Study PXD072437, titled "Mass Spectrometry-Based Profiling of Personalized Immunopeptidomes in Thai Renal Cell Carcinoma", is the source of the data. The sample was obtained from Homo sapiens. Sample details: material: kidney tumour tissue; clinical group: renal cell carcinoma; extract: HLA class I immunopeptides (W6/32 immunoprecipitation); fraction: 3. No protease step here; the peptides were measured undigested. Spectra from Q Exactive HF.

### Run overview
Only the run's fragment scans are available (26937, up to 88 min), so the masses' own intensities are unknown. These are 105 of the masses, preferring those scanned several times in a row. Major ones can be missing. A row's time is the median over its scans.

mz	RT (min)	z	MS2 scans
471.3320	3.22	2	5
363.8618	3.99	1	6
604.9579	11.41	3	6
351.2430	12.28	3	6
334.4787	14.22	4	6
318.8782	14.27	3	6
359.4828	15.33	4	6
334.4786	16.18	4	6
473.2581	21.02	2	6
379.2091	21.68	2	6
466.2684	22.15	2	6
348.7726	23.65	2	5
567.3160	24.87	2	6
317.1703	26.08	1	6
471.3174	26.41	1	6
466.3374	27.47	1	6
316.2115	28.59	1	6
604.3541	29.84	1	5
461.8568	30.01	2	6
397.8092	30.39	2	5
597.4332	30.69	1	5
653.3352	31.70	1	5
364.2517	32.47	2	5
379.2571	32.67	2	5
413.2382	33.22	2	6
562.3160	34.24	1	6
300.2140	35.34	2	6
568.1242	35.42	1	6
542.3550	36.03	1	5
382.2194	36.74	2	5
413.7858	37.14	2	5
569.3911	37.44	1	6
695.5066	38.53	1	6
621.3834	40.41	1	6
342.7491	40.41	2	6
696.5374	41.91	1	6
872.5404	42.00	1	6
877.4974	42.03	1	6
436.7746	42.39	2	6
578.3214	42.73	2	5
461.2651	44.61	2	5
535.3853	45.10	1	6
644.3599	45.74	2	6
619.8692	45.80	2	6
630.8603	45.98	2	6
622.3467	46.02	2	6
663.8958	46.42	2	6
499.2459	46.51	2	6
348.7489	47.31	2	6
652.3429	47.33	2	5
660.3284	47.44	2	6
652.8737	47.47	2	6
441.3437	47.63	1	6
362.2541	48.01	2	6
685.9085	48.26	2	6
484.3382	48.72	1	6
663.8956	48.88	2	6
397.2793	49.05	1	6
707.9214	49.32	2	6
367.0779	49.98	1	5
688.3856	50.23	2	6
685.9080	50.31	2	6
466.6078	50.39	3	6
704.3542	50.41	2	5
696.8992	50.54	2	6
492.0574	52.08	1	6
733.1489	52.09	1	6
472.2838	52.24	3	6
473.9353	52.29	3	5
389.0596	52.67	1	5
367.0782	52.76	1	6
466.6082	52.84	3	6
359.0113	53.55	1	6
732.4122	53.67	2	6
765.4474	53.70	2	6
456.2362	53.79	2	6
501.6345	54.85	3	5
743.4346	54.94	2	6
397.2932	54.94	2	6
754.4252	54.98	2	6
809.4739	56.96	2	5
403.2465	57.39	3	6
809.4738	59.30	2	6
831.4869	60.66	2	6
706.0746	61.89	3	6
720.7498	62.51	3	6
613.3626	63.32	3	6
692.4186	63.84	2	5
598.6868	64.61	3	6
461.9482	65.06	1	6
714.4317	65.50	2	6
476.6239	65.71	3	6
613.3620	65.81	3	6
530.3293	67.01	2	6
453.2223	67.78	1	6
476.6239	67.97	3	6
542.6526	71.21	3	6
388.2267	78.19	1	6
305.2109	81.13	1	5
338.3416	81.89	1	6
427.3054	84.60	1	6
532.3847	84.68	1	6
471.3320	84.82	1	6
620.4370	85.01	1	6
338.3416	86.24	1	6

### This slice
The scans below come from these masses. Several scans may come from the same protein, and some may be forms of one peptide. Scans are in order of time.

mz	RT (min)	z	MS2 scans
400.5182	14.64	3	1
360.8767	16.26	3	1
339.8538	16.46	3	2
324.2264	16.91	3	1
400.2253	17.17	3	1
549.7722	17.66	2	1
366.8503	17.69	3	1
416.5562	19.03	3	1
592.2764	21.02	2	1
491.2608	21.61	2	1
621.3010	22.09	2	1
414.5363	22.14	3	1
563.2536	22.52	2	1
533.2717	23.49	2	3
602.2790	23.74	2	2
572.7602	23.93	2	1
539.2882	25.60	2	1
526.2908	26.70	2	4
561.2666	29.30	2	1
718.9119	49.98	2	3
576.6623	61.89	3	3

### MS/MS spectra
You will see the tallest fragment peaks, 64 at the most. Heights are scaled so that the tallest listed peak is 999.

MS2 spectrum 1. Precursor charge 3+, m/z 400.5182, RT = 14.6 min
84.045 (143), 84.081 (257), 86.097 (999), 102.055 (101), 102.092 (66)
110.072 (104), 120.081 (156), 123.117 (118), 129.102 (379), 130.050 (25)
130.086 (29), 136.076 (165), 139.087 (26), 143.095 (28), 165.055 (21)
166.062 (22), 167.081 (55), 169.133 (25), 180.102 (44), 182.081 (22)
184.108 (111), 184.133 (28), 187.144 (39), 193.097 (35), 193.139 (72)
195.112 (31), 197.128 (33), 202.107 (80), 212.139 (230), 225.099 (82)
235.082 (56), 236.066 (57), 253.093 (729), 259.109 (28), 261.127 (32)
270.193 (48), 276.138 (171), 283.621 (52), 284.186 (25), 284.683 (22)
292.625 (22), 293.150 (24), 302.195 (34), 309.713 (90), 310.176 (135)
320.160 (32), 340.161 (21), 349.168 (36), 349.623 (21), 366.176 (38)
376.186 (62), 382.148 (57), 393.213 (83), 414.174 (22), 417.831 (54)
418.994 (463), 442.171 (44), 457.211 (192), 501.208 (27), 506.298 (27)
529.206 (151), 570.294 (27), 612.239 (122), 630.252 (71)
Marked peaks:
* 84.045 = imm. E-H2O
* 84.081 = imm. K-NH3
* 86.097 = imm. L/I
* 102.055 = imm. E
* 110.072 = imm. H
* 120.081 = imm. F
* 136.076 = imm. Y
* 182.081 = y1
* 225.099 = a2
* 235.082 = b2-H2O
* 253.093 = b2
* 261.127 = IM[Oxidation] internal
* 276.138 = M[Oxidation]K internal
* 293.150 = y2-NH3
* 310.176 = y2
* 382.148 = b3-H2O
* 393.213 = y3-CH4SO
* 414.174 = HFE internal
* 457.211 = y3
* 501.208 = a4
* 506.298 = y4-CH4SO
* 529.206 = b4
* 570.294 = y4
* 612.239 = b5-H2O
* 630.252 = b5
Candidates:
  DHFETIM[Oxidation]KY: firm
Source protein: Bifunctional glutamate/proline--tRNA ligase (EPRS1, P07814)

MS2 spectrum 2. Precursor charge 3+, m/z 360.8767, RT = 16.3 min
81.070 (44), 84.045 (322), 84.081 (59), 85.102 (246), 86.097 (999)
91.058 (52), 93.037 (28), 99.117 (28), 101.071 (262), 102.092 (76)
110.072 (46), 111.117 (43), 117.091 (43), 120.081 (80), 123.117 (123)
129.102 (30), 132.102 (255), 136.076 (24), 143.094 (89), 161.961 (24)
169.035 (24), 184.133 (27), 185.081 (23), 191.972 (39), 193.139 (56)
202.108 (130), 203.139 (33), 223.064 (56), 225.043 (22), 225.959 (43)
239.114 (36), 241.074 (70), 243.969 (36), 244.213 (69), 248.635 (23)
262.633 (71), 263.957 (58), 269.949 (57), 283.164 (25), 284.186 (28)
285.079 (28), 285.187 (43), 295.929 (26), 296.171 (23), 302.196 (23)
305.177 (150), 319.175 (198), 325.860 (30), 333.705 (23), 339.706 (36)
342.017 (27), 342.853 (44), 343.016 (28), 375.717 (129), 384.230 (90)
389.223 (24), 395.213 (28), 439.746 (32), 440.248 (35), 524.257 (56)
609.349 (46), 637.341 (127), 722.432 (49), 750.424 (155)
Marked peaks:
* 84.045 = imm. E-H2O
* 86.097 = imm. L/I
* 101.071 = imm. Q
* 110.072 = imm. H
* 132.102 = y1
* 203.139 = y2
* 239.114 = b2
* 262.633 = b4++
* 319.175 = b5++
* 375.717 = b6++
* 395.213 = b3
* 439.746 = b7++
* 440.248 = b7++ 13C
* 524.257 = b4
* 609.349 = a5
* 637.341 = b5
* 722.432 = a6
* 750.424 = b6
Candidates:
  THREILQAL: firm
Source protein: HEAT repeat-containing protein 6 (HEATR6, Q6AI08)

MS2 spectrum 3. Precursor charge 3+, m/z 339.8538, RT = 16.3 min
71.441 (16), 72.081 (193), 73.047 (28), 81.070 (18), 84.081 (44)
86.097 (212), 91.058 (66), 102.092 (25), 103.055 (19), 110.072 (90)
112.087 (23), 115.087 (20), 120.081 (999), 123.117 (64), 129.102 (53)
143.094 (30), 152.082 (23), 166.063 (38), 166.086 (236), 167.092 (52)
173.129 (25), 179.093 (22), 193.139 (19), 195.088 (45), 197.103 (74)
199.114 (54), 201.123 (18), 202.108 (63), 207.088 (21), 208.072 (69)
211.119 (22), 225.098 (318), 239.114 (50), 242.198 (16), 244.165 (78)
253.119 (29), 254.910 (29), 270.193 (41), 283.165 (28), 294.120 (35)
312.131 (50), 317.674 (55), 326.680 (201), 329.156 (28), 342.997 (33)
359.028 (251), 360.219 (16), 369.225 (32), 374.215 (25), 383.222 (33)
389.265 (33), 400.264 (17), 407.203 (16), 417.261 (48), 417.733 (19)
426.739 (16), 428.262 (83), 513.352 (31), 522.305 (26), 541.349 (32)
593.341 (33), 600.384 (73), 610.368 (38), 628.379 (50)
Marked peaks:
* 86.097 = imm. L/I
* 110.072 = imm. H
* 112.087 = imm. R-NH3
* 120.081 = imm. F
* 166.086 = y1
* 167.092 = y1 13C
* 173.129 = SI-CO internal
* 197.103 = a2
* 201.123 = SI internal
* 207.088 = b2-H2O
* 225.098 = b2
* 242.198 = RI-CO internal
* 253.119 = y2
* 270.193 = RI internal
* 294.120 = b3-H2O
* 312.131 = b3
* 317.674 = b6-H2O++
* 326.680 = b6++
* 374.215 = b7-H2O++
* 383.222 = b7++
* 407.203 = b4-H2O
* 417.733 = b8-H2O++
* 426.739 = b8++
* 428.262 = SIAR internal
* 522.305 = y4
* 593.341 = y5
Candidates:
  SHSIARISF: firm
Source protein: Peroxynitrite isomerase THAP4 (THAP4, Q8WY91)

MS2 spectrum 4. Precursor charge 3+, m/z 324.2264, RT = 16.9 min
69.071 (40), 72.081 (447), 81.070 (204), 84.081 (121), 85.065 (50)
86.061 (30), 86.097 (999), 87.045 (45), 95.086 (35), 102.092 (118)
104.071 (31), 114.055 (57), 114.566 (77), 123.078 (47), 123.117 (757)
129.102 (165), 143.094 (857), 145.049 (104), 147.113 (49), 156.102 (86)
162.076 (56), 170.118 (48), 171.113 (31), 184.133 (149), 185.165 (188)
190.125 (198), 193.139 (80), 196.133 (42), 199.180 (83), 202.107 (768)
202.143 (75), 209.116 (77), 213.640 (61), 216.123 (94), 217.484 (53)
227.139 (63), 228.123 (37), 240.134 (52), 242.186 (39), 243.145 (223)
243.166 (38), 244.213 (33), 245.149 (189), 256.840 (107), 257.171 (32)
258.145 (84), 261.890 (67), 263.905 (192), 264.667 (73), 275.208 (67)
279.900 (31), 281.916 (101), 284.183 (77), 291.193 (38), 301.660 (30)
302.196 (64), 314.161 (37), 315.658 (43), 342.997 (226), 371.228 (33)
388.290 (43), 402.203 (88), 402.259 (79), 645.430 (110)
Marked peaks:
* 72.081 = imm. V
* 84.081 = imm. K-NH3
* 86.097 = imm. L/I
* 129.102 = y1-H2O
* 147.113 = y1
* 185.165 = a2
* 240.134 = LGS-H2O internal
* 258.145 = LGS internal
* 275.208 = y2
* 371.228 = ILGS internal
* 388.290 = y3
* 645.430 = y6
Candidates:
  VILGSIIKK: tentative
Source protein: Voltage-gated potassium channel subunit beta-1 (KCNAB1, Q14722), if the peptide is right

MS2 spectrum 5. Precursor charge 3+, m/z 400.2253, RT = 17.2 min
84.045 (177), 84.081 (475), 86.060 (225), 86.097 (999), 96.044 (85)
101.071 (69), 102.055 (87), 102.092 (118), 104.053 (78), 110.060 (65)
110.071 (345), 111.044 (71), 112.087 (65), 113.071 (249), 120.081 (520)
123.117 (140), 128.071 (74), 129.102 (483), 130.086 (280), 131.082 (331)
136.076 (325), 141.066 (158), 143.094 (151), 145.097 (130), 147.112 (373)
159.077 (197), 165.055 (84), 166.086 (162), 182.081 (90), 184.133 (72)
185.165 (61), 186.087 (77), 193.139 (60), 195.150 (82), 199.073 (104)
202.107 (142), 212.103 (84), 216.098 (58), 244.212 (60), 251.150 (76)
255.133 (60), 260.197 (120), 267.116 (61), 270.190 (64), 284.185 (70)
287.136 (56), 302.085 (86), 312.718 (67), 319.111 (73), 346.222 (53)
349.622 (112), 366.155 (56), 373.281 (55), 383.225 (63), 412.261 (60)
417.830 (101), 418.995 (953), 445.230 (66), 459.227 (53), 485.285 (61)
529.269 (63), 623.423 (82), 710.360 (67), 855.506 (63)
Marked peaks:
* 84.081 = imm. K-NH3
* 86.097 = imm. L/I
* 104.053 = imm. M
* 110.071 = imm. H
* 129.102 = y1-H2O
* 130.086 = y1-NH3
* 131.082 = a2
* 141.066 = b2-H2O
* 147.112 = y1
* 159.077 = b2
* 212.103 = b3-H2O
* 260.197 = y2
* 287.136 = TAN internal
* 373.281 = y3
* 485.285 = y8++
* 623.423 = y5
* 855.506 = y7
Candidates:
  GTANTMHLLIK: firm
Source protein: Rho GTPase-activating protein 18 (ARHGAP18, Q8N392)

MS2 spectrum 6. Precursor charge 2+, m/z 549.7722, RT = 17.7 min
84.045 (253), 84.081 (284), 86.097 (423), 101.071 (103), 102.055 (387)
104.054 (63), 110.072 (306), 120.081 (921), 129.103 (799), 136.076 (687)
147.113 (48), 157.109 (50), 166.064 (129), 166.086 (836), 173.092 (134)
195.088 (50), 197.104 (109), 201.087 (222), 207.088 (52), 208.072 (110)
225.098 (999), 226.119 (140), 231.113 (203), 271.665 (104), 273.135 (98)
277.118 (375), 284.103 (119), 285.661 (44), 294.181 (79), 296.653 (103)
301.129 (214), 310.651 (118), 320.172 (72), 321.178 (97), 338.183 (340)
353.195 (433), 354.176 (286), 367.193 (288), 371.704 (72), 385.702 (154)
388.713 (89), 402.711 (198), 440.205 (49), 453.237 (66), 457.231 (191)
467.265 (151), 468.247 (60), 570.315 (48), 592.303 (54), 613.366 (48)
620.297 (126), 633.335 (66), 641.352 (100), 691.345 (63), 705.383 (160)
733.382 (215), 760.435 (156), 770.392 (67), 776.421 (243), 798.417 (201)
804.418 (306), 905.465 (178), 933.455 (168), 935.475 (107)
Marked peaks:
* 84.045 = imm. E-H2O
* 86.097 = imm. L/I
* 102.055 = imm. E
* 110.072 = imm. H
* 120.081 = imm. F
* 136.076 = imm. Y
* 166.086 = y1
* 173.092 = AE-CO internal
* 201.087 = AE internal
* 273.135 = a2
* 277.118 = y2-H2O
* 301.129 = b2
* 310.651 = b4++
* 320.172 = RY internal
* 367.193 = b5++
* 402.711 = b6++
* 440.205 = b3-NH3
* 457.231 = b3
* 468.247 = y7++
* 570.315 = HRYL internal
* 592.303 = a4
* 620.297 = b4
* 705.383 = a5
* 733.382 = b5
* 776.421 = a6
* 798.417 = y6
* 804.418 = b6
* 905.465 = a7
* 933.455 = b7
* 935.475 = y7
Candidates:
  YHRYLAEF: firm
Source protein: 14-3-3 protein epsilon (YWHAE, P62258)

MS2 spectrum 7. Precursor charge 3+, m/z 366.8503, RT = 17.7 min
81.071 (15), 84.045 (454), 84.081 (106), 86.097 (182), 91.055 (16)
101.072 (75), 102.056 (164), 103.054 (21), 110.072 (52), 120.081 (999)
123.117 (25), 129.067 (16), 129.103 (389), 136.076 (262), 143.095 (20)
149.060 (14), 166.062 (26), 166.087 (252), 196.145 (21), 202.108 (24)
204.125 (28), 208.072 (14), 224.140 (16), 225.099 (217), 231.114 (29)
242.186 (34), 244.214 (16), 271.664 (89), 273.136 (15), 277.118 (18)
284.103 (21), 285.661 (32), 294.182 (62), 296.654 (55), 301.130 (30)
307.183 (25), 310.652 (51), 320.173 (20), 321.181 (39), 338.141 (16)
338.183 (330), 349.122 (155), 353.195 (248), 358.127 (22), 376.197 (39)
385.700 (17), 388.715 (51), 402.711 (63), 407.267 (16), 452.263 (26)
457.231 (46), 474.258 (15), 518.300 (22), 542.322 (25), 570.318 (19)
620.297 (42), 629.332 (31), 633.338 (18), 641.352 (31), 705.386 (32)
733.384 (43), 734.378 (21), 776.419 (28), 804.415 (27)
Same neutral mass as scan 6, in a different charge state and at about the same time. Shared peaks include scan 6's b2, b3, b4, b4++, b5, b6, b6++ and y1.
Marked peaks:
* 84.045 = imm. E-H2O
* 86.097 = imm. L/I
* 102.056 = imm. E
* 110.072 = imm. H
* 120.081 = imm. F
* 136.076 = imm. Y
* 166.087 = y1
* 273.136 = a2
* 277.118 = y2-H2O
* 301.130 = b2
* 310.652 = b4++
* 402.711 = b6++
* 457.231 = b3
* 570.318 = HRYL internal
* 620.297 = b4
* 705.386 = a5
* 733.384 = b5
* 776.419 = a6
* 804.415 = b6
Candidates:
  YHRYLAEF: firm
Source protein: 14-3-3 protein epsilon (YWHAE, P62258)

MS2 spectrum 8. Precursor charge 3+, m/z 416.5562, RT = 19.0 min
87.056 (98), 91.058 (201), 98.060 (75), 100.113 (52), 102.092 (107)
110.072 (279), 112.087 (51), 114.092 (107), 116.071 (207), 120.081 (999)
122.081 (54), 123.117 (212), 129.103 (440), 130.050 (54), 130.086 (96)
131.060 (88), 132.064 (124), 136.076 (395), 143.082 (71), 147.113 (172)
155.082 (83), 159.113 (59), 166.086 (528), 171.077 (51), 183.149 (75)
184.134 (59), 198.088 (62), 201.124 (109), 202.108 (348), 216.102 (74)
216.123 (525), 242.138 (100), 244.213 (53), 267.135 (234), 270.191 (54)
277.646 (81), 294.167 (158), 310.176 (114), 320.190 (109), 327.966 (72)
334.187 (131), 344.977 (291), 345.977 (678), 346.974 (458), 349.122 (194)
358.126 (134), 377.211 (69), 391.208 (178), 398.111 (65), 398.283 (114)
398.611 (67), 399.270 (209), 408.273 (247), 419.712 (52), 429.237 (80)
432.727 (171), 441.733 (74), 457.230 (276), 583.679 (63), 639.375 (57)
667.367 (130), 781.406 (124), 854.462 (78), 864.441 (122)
Marked peaks:
* 87.056 = imm. N
* 110.072 = imm. H
* 112.087 = imm. R-NH3
* 120.081 = imm. F
* 136.076 = imm. Y
* 166.086 = y1
* 267.135 = y2
* 277.646 = b4++
* 294.167 = b2
* 334.187 = b5++
* 391.208 = b6++
* 429.237 = a3
* 432.727 = b7-H2O++
* 441.733 = b7++
* 457.230 = b3
* 639.375 = a5
* 667.367 = b5
* 781.406 = b6
* 864.441 = b7-H2O
Candidates:
  RHYPLNTVTF: firm
Source protein: Tensin-1 (TNS1, Q9HBL0)

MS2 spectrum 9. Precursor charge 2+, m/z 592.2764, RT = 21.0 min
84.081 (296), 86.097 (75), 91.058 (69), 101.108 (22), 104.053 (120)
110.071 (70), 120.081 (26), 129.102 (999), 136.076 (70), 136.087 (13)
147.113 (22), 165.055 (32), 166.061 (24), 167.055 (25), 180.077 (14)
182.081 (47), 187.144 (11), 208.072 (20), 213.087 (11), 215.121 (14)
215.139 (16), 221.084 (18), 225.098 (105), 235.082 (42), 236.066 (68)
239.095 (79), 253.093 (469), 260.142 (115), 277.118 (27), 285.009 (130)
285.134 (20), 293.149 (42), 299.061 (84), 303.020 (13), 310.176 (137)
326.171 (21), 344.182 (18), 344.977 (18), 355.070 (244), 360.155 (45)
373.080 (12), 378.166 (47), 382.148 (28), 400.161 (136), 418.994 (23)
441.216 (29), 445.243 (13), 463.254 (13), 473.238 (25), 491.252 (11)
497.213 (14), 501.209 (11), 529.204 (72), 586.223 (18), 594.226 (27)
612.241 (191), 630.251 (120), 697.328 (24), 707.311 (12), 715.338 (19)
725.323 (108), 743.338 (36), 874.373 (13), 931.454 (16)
Compared with scan 1, this peptide measures about 15.99 Da lighter. Recurring here: that scan's b2, b4, b5, y1 and y2. Moved by the same mass: scan 1's y3 to 441.216.
Marked peaks:
* 84.081 = imm. K-NH3
* 86.097 = imm. L/I
* 101.108 = imm. K
* 104.053 = imm. M
* 110.071 = imm. H
* 120.081 = imm. F
* 136.076 = imm. Y
* 182.081 = y1
* 187.144 = TI-CO internal
* 215.139 = TI internal
* 225.098 = a2
* 235.082 = b2-H2O
* 253.093 = b2
* 260.142 = MK internal
* 277.118 = FE internal
* 285.134 = HF internal
* 293.149 = y2-NH3
* 310.176 = y2
* 326.171 = ETI-H2O internal
* 344.182 = ETI internal
* 360.155 = FET-H2O internal
* 378.166 = FET internal
* 382.148 = b3-H2O
* 400.161 = b3
* 441.216 = y3
* 491.252 = FETI internal
* 501.209 = a4
* 529.204 = b4
* 612.241 = b5-H2O
* 630.251 = b5
* 715.338 = a6
* 725.323 = b6-H2O
* 743.338 = b6
* 874.373 = b7
* 931.454 = y7
Candidates:
  DHFETIMKY: firm
Source protein: Bifunctional glutamate/proline--tRNA ligase (EPRS1, P07814)

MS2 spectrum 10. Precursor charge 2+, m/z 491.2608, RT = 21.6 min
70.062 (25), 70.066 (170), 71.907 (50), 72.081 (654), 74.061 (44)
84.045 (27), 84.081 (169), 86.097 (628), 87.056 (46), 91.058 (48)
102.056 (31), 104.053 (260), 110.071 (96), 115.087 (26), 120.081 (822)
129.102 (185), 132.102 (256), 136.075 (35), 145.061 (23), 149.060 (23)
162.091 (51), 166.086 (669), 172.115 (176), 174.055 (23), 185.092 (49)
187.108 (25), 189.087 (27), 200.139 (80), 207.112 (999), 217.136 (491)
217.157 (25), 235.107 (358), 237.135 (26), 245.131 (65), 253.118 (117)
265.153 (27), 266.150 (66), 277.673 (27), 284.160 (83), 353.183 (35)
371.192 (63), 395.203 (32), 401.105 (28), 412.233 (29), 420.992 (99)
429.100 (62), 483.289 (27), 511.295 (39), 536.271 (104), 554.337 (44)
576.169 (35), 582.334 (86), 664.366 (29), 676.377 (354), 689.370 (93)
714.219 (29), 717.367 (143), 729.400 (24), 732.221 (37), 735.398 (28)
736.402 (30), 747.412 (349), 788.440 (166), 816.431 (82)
Marked peaks:
* 70.066 = imm. P
* 72.081 = imm. V
* 120.081 = imm. F
* 166.086 = y1
* 207.112 = a2
* 235.107 = b2
* 265.153 = y2
* 412.233 = APRS internal
* 511.295 = PRSAV internal
* 676.377 = y6
* 689.370 = a7
* 717.367 = b7
* 729.400 = y7-H2O
* 747.412 = y7
* 788.440 = a8
* 816.431 = b8
Candidates:
  SFAPRSAVF: good
Source protein: Homeobox protein Hox-D9 (HOXD9, P28356)

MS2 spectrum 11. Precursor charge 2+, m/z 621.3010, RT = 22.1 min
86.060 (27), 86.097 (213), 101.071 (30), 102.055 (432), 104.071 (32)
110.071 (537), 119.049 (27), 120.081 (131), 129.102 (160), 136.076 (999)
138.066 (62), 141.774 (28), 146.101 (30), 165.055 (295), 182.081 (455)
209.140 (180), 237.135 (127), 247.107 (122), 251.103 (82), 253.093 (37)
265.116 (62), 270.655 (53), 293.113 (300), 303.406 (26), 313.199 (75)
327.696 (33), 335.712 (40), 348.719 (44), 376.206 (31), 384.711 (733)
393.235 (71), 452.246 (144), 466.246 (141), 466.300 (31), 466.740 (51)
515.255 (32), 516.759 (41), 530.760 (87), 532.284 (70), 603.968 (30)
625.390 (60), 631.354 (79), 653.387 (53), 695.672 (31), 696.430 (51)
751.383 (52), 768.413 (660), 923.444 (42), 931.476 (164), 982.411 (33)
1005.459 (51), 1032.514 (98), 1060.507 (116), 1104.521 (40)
Marked peaks:
* 86.097 = imm. L/I
* 102.055 = imm. E
* 110.071 = imm. H
* 120.081 = imm. F
* 136.076 = imm. Y
* 182.081 = y1
* 209.140 = a2
* 237.135 = b2
* 270.655 = b4++
* 293.113 = y2-H2O
* 376.206 = b3-NH3
* 384.711 = b6++
* 393.235 = b3
* 466.246 = b7++
* 530.760 = b8++
* 532.284 = RFID internal
* 625.390 = a5
* 653.387 = b5
* 751.383 = b6-NH3
* 768.413 = b6
* 931.476 = b7
* 1005.459 = y7
Candidates:
  HVRFIDYEY: firm
Source protein: Ethanolamine kinase 2 (ETNK2, Q9NVF9)

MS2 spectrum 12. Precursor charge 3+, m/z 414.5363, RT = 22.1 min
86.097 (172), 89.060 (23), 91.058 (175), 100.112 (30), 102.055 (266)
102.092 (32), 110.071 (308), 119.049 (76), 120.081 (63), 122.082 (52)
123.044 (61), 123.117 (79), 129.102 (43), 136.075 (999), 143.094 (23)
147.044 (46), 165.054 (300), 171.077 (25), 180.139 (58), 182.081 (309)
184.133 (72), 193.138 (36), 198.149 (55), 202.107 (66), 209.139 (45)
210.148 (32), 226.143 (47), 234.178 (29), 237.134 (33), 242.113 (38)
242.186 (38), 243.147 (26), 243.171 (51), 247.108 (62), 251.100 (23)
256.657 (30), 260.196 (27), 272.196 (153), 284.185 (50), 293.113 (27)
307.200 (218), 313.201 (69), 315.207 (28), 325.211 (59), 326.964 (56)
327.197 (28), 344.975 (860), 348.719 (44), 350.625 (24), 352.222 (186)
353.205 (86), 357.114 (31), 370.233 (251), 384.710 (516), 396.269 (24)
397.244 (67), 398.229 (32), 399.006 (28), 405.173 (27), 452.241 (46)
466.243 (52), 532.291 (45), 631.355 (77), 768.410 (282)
The same neutral mass as scan 11, in a different charge state and at about the same time. The peaks in common include that scan's b2, b6, b6++, b7++ and y1.
Marked peaks:
* 86.097 = imm. L/I
* 102.055 = imm. E
* 110.071 = imm. H
* 120.081 = imm. F
* 136.075 = imm. Y
* 182.081 = y1
* 209.139 = a2
* 237.134 = b2
* 293.113 = y2-H2O
* 327.197 = b5++
* 384.710 = b6++
* 466.243 = b7++
* 768.410 = b6
Candidates:
  HVRFIDYEY: firm
Source protein: Ethanolamine kinase 2 (ETNK2, Q9NVF9)

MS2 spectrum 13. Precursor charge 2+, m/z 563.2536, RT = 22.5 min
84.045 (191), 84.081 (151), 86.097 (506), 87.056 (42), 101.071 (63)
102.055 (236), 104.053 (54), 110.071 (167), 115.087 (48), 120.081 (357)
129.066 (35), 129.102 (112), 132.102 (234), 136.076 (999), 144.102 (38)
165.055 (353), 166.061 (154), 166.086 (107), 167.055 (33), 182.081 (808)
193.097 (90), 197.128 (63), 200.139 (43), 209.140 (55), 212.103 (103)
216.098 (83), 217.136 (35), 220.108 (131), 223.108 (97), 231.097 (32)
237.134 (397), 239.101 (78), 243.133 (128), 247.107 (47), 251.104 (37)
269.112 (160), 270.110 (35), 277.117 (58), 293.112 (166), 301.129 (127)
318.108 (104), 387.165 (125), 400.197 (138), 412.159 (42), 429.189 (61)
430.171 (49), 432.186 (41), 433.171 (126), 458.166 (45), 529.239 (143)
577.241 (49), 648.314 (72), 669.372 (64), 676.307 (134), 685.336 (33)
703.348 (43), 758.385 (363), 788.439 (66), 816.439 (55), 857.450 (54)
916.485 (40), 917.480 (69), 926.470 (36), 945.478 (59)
Marked peaks:
* 84.045 = imm. E-H2O
* 87.056 = imm. N
* 102.055 = imm. E
* 110.071 = imm. H
* 120.081 = imm. F
* 136.076 = imm. Y
* 182.081 = y1
* 209.140 = a2
* 237.134 = b2
* 239.101 = y2
* 400.197 = b3
* 412.159 = HYE-H2O internal
* 430.171 = HYE internal
* 432.186 = y4-H2O
* 433.171 = y4-NH3
* 529.239 = b4
* 577.241 = HYEF internal
* 648.314 = a5
* 676.307 = b5
Candidates:
  VHYEFPNGY: firm
Source protein: Actin-like protein 6A (ACTL6A, O96019)

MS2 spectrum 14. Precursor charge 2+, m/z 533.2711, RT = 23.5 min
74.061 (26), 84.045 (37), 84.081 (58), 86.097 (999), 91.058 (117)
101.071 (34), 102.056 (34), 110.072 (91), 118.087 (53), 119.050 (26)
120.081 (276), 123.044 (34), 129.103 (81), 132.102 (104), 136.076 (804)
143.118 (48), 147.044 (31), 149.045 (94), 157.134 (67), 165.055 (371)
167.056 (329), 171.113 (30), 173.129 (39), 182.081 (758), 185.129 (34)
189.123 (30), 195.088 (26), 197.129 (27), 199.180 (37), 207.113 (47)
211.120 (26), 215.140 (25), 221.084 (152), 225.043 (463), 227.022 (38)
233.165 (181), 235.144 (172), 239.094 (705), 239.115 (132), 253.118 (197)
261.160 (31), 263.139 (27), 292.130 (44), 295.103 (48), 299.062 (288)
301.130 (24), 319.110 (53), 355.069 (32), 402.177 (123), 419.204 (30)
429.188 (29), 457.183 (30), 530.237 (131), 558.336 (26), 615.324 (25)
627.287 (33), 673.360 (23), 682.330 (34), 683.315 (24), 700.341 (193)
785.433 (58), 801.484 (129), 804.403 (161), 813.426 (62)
Marked peaks:
* 74.061 = a1
* 84.045 = imm. Q-NH3
* 86.097 = imm. L/I
* 101.071 = imm. Q
* 110.072 = imm. H
* 136.076 = imm. Y
* 143.118 = LG-CO internal
* 157.134 = LA-CO internal
* 171.113 = LG internal
* 182.081 = y1
* 185.129 = LA internal
* 211.120 = a2
* 239.115 = b2
* 253.118 = y2
* 292.130 = YQ internal
* 301.130 = HY internal
* 402.177 = b3
* 429.188 = HYQ internal
* 530.237 = b4
* 682.330 = b6-H2O
* 683.315 = b6-NH3
* 700.341 = b6
* 785.433 = a7
* 813.426 = b7
Candidates:
  THYQLGLAY: firm
Source protein: Nuclear autoantigenic sperm protein (NASP, P49321)

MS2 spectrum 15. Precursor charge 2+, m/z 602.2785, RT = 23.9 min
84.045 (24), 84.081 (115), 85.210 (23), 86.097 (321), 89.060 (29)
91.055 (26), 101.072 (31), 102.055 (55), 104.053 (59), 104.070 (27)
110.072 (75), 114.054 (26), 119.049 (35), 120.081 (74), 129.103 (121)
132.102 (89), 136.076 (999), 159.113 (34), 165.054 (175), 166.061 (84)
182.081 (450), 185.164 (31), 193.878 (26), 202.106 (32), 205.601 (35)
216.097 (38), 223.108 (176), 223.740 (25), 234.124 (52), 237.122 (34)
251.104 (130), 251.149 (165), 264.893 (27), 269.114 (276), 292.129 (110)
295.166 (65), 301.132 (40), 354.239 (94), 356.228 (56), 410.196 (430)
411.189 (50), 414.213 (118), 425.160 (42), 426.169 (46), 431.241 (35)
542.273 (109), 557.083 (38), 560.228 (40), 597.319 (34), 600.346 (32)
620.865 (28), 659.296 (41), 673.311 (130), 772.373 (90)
Marked peaks:
* 84.045 = imm. Q-NH3
* 86.097 = imm. L/I
* 101.072 = imm. Q
* 104.053 = imm. M
* 110.072 = imm. H
* 136.076 = imm. Y
* 182.081 = y1
* 251.104 = y2-H2O
* 251.149 = b2
* 269.114 = y2
* 292.129 = YQ internal
* 301.132 = HY internal
* 414.213 = b3
* 542.273 = b4
* 560.228 = HYQM internal
* 673.311 = b5
* 772.373 = b6
Candidates:
  IHYQMVYSY: firm
Source protein: ER membrane protein complex subunit 1 (EMC1, Q8N766)

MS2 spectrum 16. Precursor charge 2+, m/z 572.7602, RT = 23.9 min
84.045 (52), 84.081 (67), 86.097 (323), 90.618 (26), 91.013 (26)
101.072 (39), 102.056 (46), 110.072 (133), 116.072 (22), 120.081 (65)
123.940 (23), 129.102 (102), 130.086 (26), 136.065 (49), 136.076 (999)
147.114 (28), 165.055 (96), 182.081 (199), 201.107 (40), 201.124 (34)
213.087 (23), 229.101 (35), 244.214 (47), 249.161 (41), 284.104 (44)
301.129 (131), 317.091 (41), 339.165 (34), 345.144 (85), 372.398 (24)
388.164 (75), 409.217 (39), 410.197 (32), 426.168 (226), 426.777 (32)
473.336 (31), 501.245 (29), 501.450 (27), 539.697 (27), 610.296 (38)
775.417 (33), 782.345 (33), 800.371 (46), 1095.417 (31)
Marked peaks:
* 86.097 = imm. L/I
* 110.072 = imm. H
* 136.076 = imm. Y
* 182.081 = y1
* 201.107 = PM-CO internal
* 201.124 = SL internal
* 229.101 = PM internal
* 301.129 = b2
* 345.144 = y2
* 388.164 = b3
* 409.217 = HSLA internal
* 501.245 = b4
* 800.371 = b7
Candidates:
  YHSLAPMYY: firm
Source protein: Ras-related protein Rab-5A (RAB5A, P20339) (or a close relative)

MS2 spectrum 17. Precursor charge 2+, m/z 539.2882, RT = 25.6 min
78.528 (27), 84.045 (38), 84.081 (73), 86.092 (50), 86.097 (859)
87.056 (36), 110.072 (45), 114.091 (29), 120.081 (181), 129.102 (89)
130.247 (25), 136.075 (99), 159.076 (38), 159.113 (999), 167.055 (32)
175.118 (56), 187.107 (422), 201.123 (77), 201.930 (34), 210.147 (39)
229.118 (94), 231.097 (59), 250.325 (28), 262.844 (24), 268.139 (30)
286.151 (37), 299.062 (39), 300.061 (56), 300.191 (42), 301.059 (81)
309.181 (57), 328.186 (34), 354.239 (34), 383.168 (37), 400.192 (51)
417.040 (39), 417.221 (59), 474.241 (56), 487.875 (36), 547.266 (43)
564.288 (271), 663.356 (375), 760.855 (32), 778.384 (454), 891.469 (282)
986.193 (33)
Marked peaks:
* 84.045 = imm. Q-NH3
* 86.097 = imm. L/I
* 87.056 = imm. N
* 120.081 = imm. F
* 159.113 = a2
* 175.118 = y1
* 187.107 = b2
* 201.123 = ID-CO internal
* 229.118 = ID internal
* 286.151 = y2-NH3
* 300.191 = b3
* 328.186 = VID internal
* 400.192 = y3-NH3
* 417.221 = y3
* 547.266 = y4-NH3
* 564.288 = y4
* 663.356 = y5
* 778.384 = y6
* 891.469 = y7
Candidates:
  SVIDVFNQR: firm
Source protein: Cytoplasmic dynein 2 heavy chain 1 (DYNC2H1, Q8NCM8)

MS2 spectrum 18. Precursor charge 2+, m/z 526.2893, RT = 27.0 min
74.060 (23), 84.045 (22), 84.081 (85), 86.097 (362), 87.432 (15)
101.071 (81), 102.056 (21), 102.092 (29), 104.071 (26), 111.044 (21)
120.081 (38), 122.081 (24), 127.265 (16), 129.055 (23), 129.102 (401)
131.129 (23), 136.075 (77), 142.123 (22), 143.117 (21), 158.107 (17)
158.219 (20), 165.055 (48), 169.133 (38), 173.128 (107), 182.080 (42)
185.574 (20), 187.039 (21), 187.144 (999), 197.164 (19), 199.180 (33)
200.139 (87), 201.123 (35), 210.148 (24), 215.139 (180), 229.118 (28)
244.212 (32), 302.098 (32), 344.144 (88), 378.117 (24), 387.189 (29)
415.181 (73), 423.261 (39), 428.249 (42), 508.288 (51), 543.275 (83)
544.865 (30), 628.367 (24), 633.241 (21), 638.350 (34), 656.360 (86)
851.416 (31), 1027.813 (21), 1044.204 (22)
Marked peaks: no ion series assigned
Candidates: none found

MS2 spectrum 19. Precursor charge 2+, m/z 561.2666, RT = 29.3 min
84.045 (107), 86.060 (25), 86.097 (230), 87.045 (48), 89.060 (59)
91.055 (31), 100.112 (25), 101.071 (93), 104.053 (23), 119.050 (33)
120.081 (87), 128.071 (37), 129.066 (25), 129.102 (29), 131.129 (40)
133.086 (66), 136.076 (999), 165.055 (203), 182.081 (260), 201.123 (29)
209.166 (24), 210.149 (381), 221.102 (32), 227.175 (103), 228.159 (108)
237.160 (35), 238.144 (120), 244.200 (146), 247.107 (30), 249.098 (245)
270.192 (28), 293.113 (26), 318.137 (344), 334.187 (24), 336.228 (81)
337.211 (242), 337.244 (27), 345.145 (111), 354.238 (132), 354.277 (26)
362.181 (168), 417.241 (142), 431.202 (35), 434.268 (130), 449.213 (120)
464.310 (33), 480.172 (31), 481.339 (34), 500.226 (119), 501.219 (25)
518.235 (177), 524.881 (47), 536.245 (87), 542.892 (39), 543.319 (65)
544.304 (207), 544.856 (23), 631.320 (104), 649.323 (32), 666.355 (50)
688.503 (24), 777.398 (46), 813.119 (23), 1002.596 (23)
Marked peaks:
* 84.045 = a1
* 86.097 = imm. L/I
* 101.071 = imm. Q
* 136.076 = imm. Y
* 182.081 = y1
* 201.123 = LS internal
* 221.102 = a2
* 249.098 = b2
* 334.187 = a3
* 345.145 = y2
* 362.181 = b3
* 431.202 = b4-H2O
* 449.213 = b4
* 518.235 = b5-H2O
* 536.245 = b5
* 631.320 = b6-H2O
* 649.323 = b6
* 777.398 = b7
Candidates:
  [Gln->pyro-Glu]-QHLSSLQYY: firm
Source protein: DCC-interacting protein 13-beta (APPL2, Q8NEU8)

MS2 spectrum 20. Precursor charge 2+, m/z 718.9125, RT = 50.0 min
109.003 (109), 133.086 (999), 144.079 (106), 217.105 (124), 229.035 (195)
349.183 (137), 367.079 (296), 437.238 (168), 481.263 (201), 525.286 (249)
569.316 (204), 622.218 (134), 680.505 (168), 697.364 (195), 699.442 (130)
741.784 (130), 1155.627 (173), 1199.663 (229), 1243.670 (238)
Marked peaks: no ion series assigned
Candidates: not identified

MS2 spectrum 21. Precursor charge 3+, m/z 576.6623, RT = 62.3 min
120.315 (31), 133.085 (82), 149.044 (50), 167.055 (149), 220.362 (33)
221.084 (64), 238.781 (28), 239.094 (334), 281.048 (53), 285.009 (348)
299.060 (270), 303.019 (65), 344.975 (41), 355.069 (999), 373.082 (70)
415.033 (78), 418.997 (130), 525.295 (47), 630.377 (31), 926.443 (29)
Marked peaks: no ion series assigned
Candidates: unknown

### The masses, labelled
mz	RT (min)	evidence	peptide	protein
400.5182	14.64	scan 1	DHFETIM[Oxidation]KY	EPRS1
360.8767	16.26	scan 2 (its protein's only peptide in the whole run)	THREILQAL	HEATR6 (rests on one peptide)
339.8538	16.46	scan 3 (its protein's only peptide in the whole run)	SHSIARISF	THAP4 (rests on one peptide)
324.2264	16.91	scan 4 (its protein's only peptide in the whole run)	VILGSIIKK (uncertain)	KCNAB1, if the peptide is right (rests on one peptide)
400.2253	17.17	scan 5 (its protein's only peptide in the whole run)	GTANTMHLLIK	ARHGAP18 (rests on one peptide)
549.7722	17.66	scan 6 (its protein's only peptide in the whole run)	YHRYLAEF	YWHAE (rests on one peptide)
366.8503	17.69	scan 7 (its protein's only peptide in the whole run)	YHRYLAEF	YWHAE (rests on one peptide)
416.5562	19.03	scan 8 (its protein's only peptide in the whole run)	RHYPLNTVTF	TNS1 (rests on one peptide)
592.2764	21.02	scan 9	DHFETIMKY	EPRS1
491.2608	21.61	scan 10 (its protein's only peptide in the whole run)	SFAPRSAVF	HOXD9 (rests on one peptide)
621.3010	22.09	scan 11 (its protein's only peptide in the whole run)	HVRFIDYEY	ETNK2 (rests on one peptide)
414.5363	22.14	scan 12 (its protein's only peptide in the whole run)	HVRFIDYEY	ETNK2 (rests on one peptide)
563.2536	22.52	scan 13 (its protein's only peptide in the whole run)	VHYEFPNGY	ACTL6A (rests on one peptide)
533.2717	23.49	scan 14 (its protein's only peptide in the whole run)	THYQLGLAY	NASP (rests on one peptide)
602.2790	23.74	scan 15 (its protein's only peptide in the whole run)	IHYQMVYSY	EMC1 (rests on one peptide)
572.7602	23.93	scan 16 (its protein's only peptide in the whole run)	YHSLAPMYY	RAB5A (or a close relative) (rests on one peptide)
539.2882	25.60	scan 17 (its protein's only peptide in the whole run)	SVIDVFNQR	DYNC2H1 (rests on one peptide)
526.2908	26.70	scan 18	unknown	-
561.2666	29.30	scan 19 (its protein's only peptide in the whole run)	[Gln->pyro-Glu]-QHLSSLQYY	APPL2 (rests on one peptide)
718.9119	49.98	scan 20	likely an ethoxylated polymer, one of a series with steps of C2H4O	-
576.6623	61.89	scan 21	unknown	-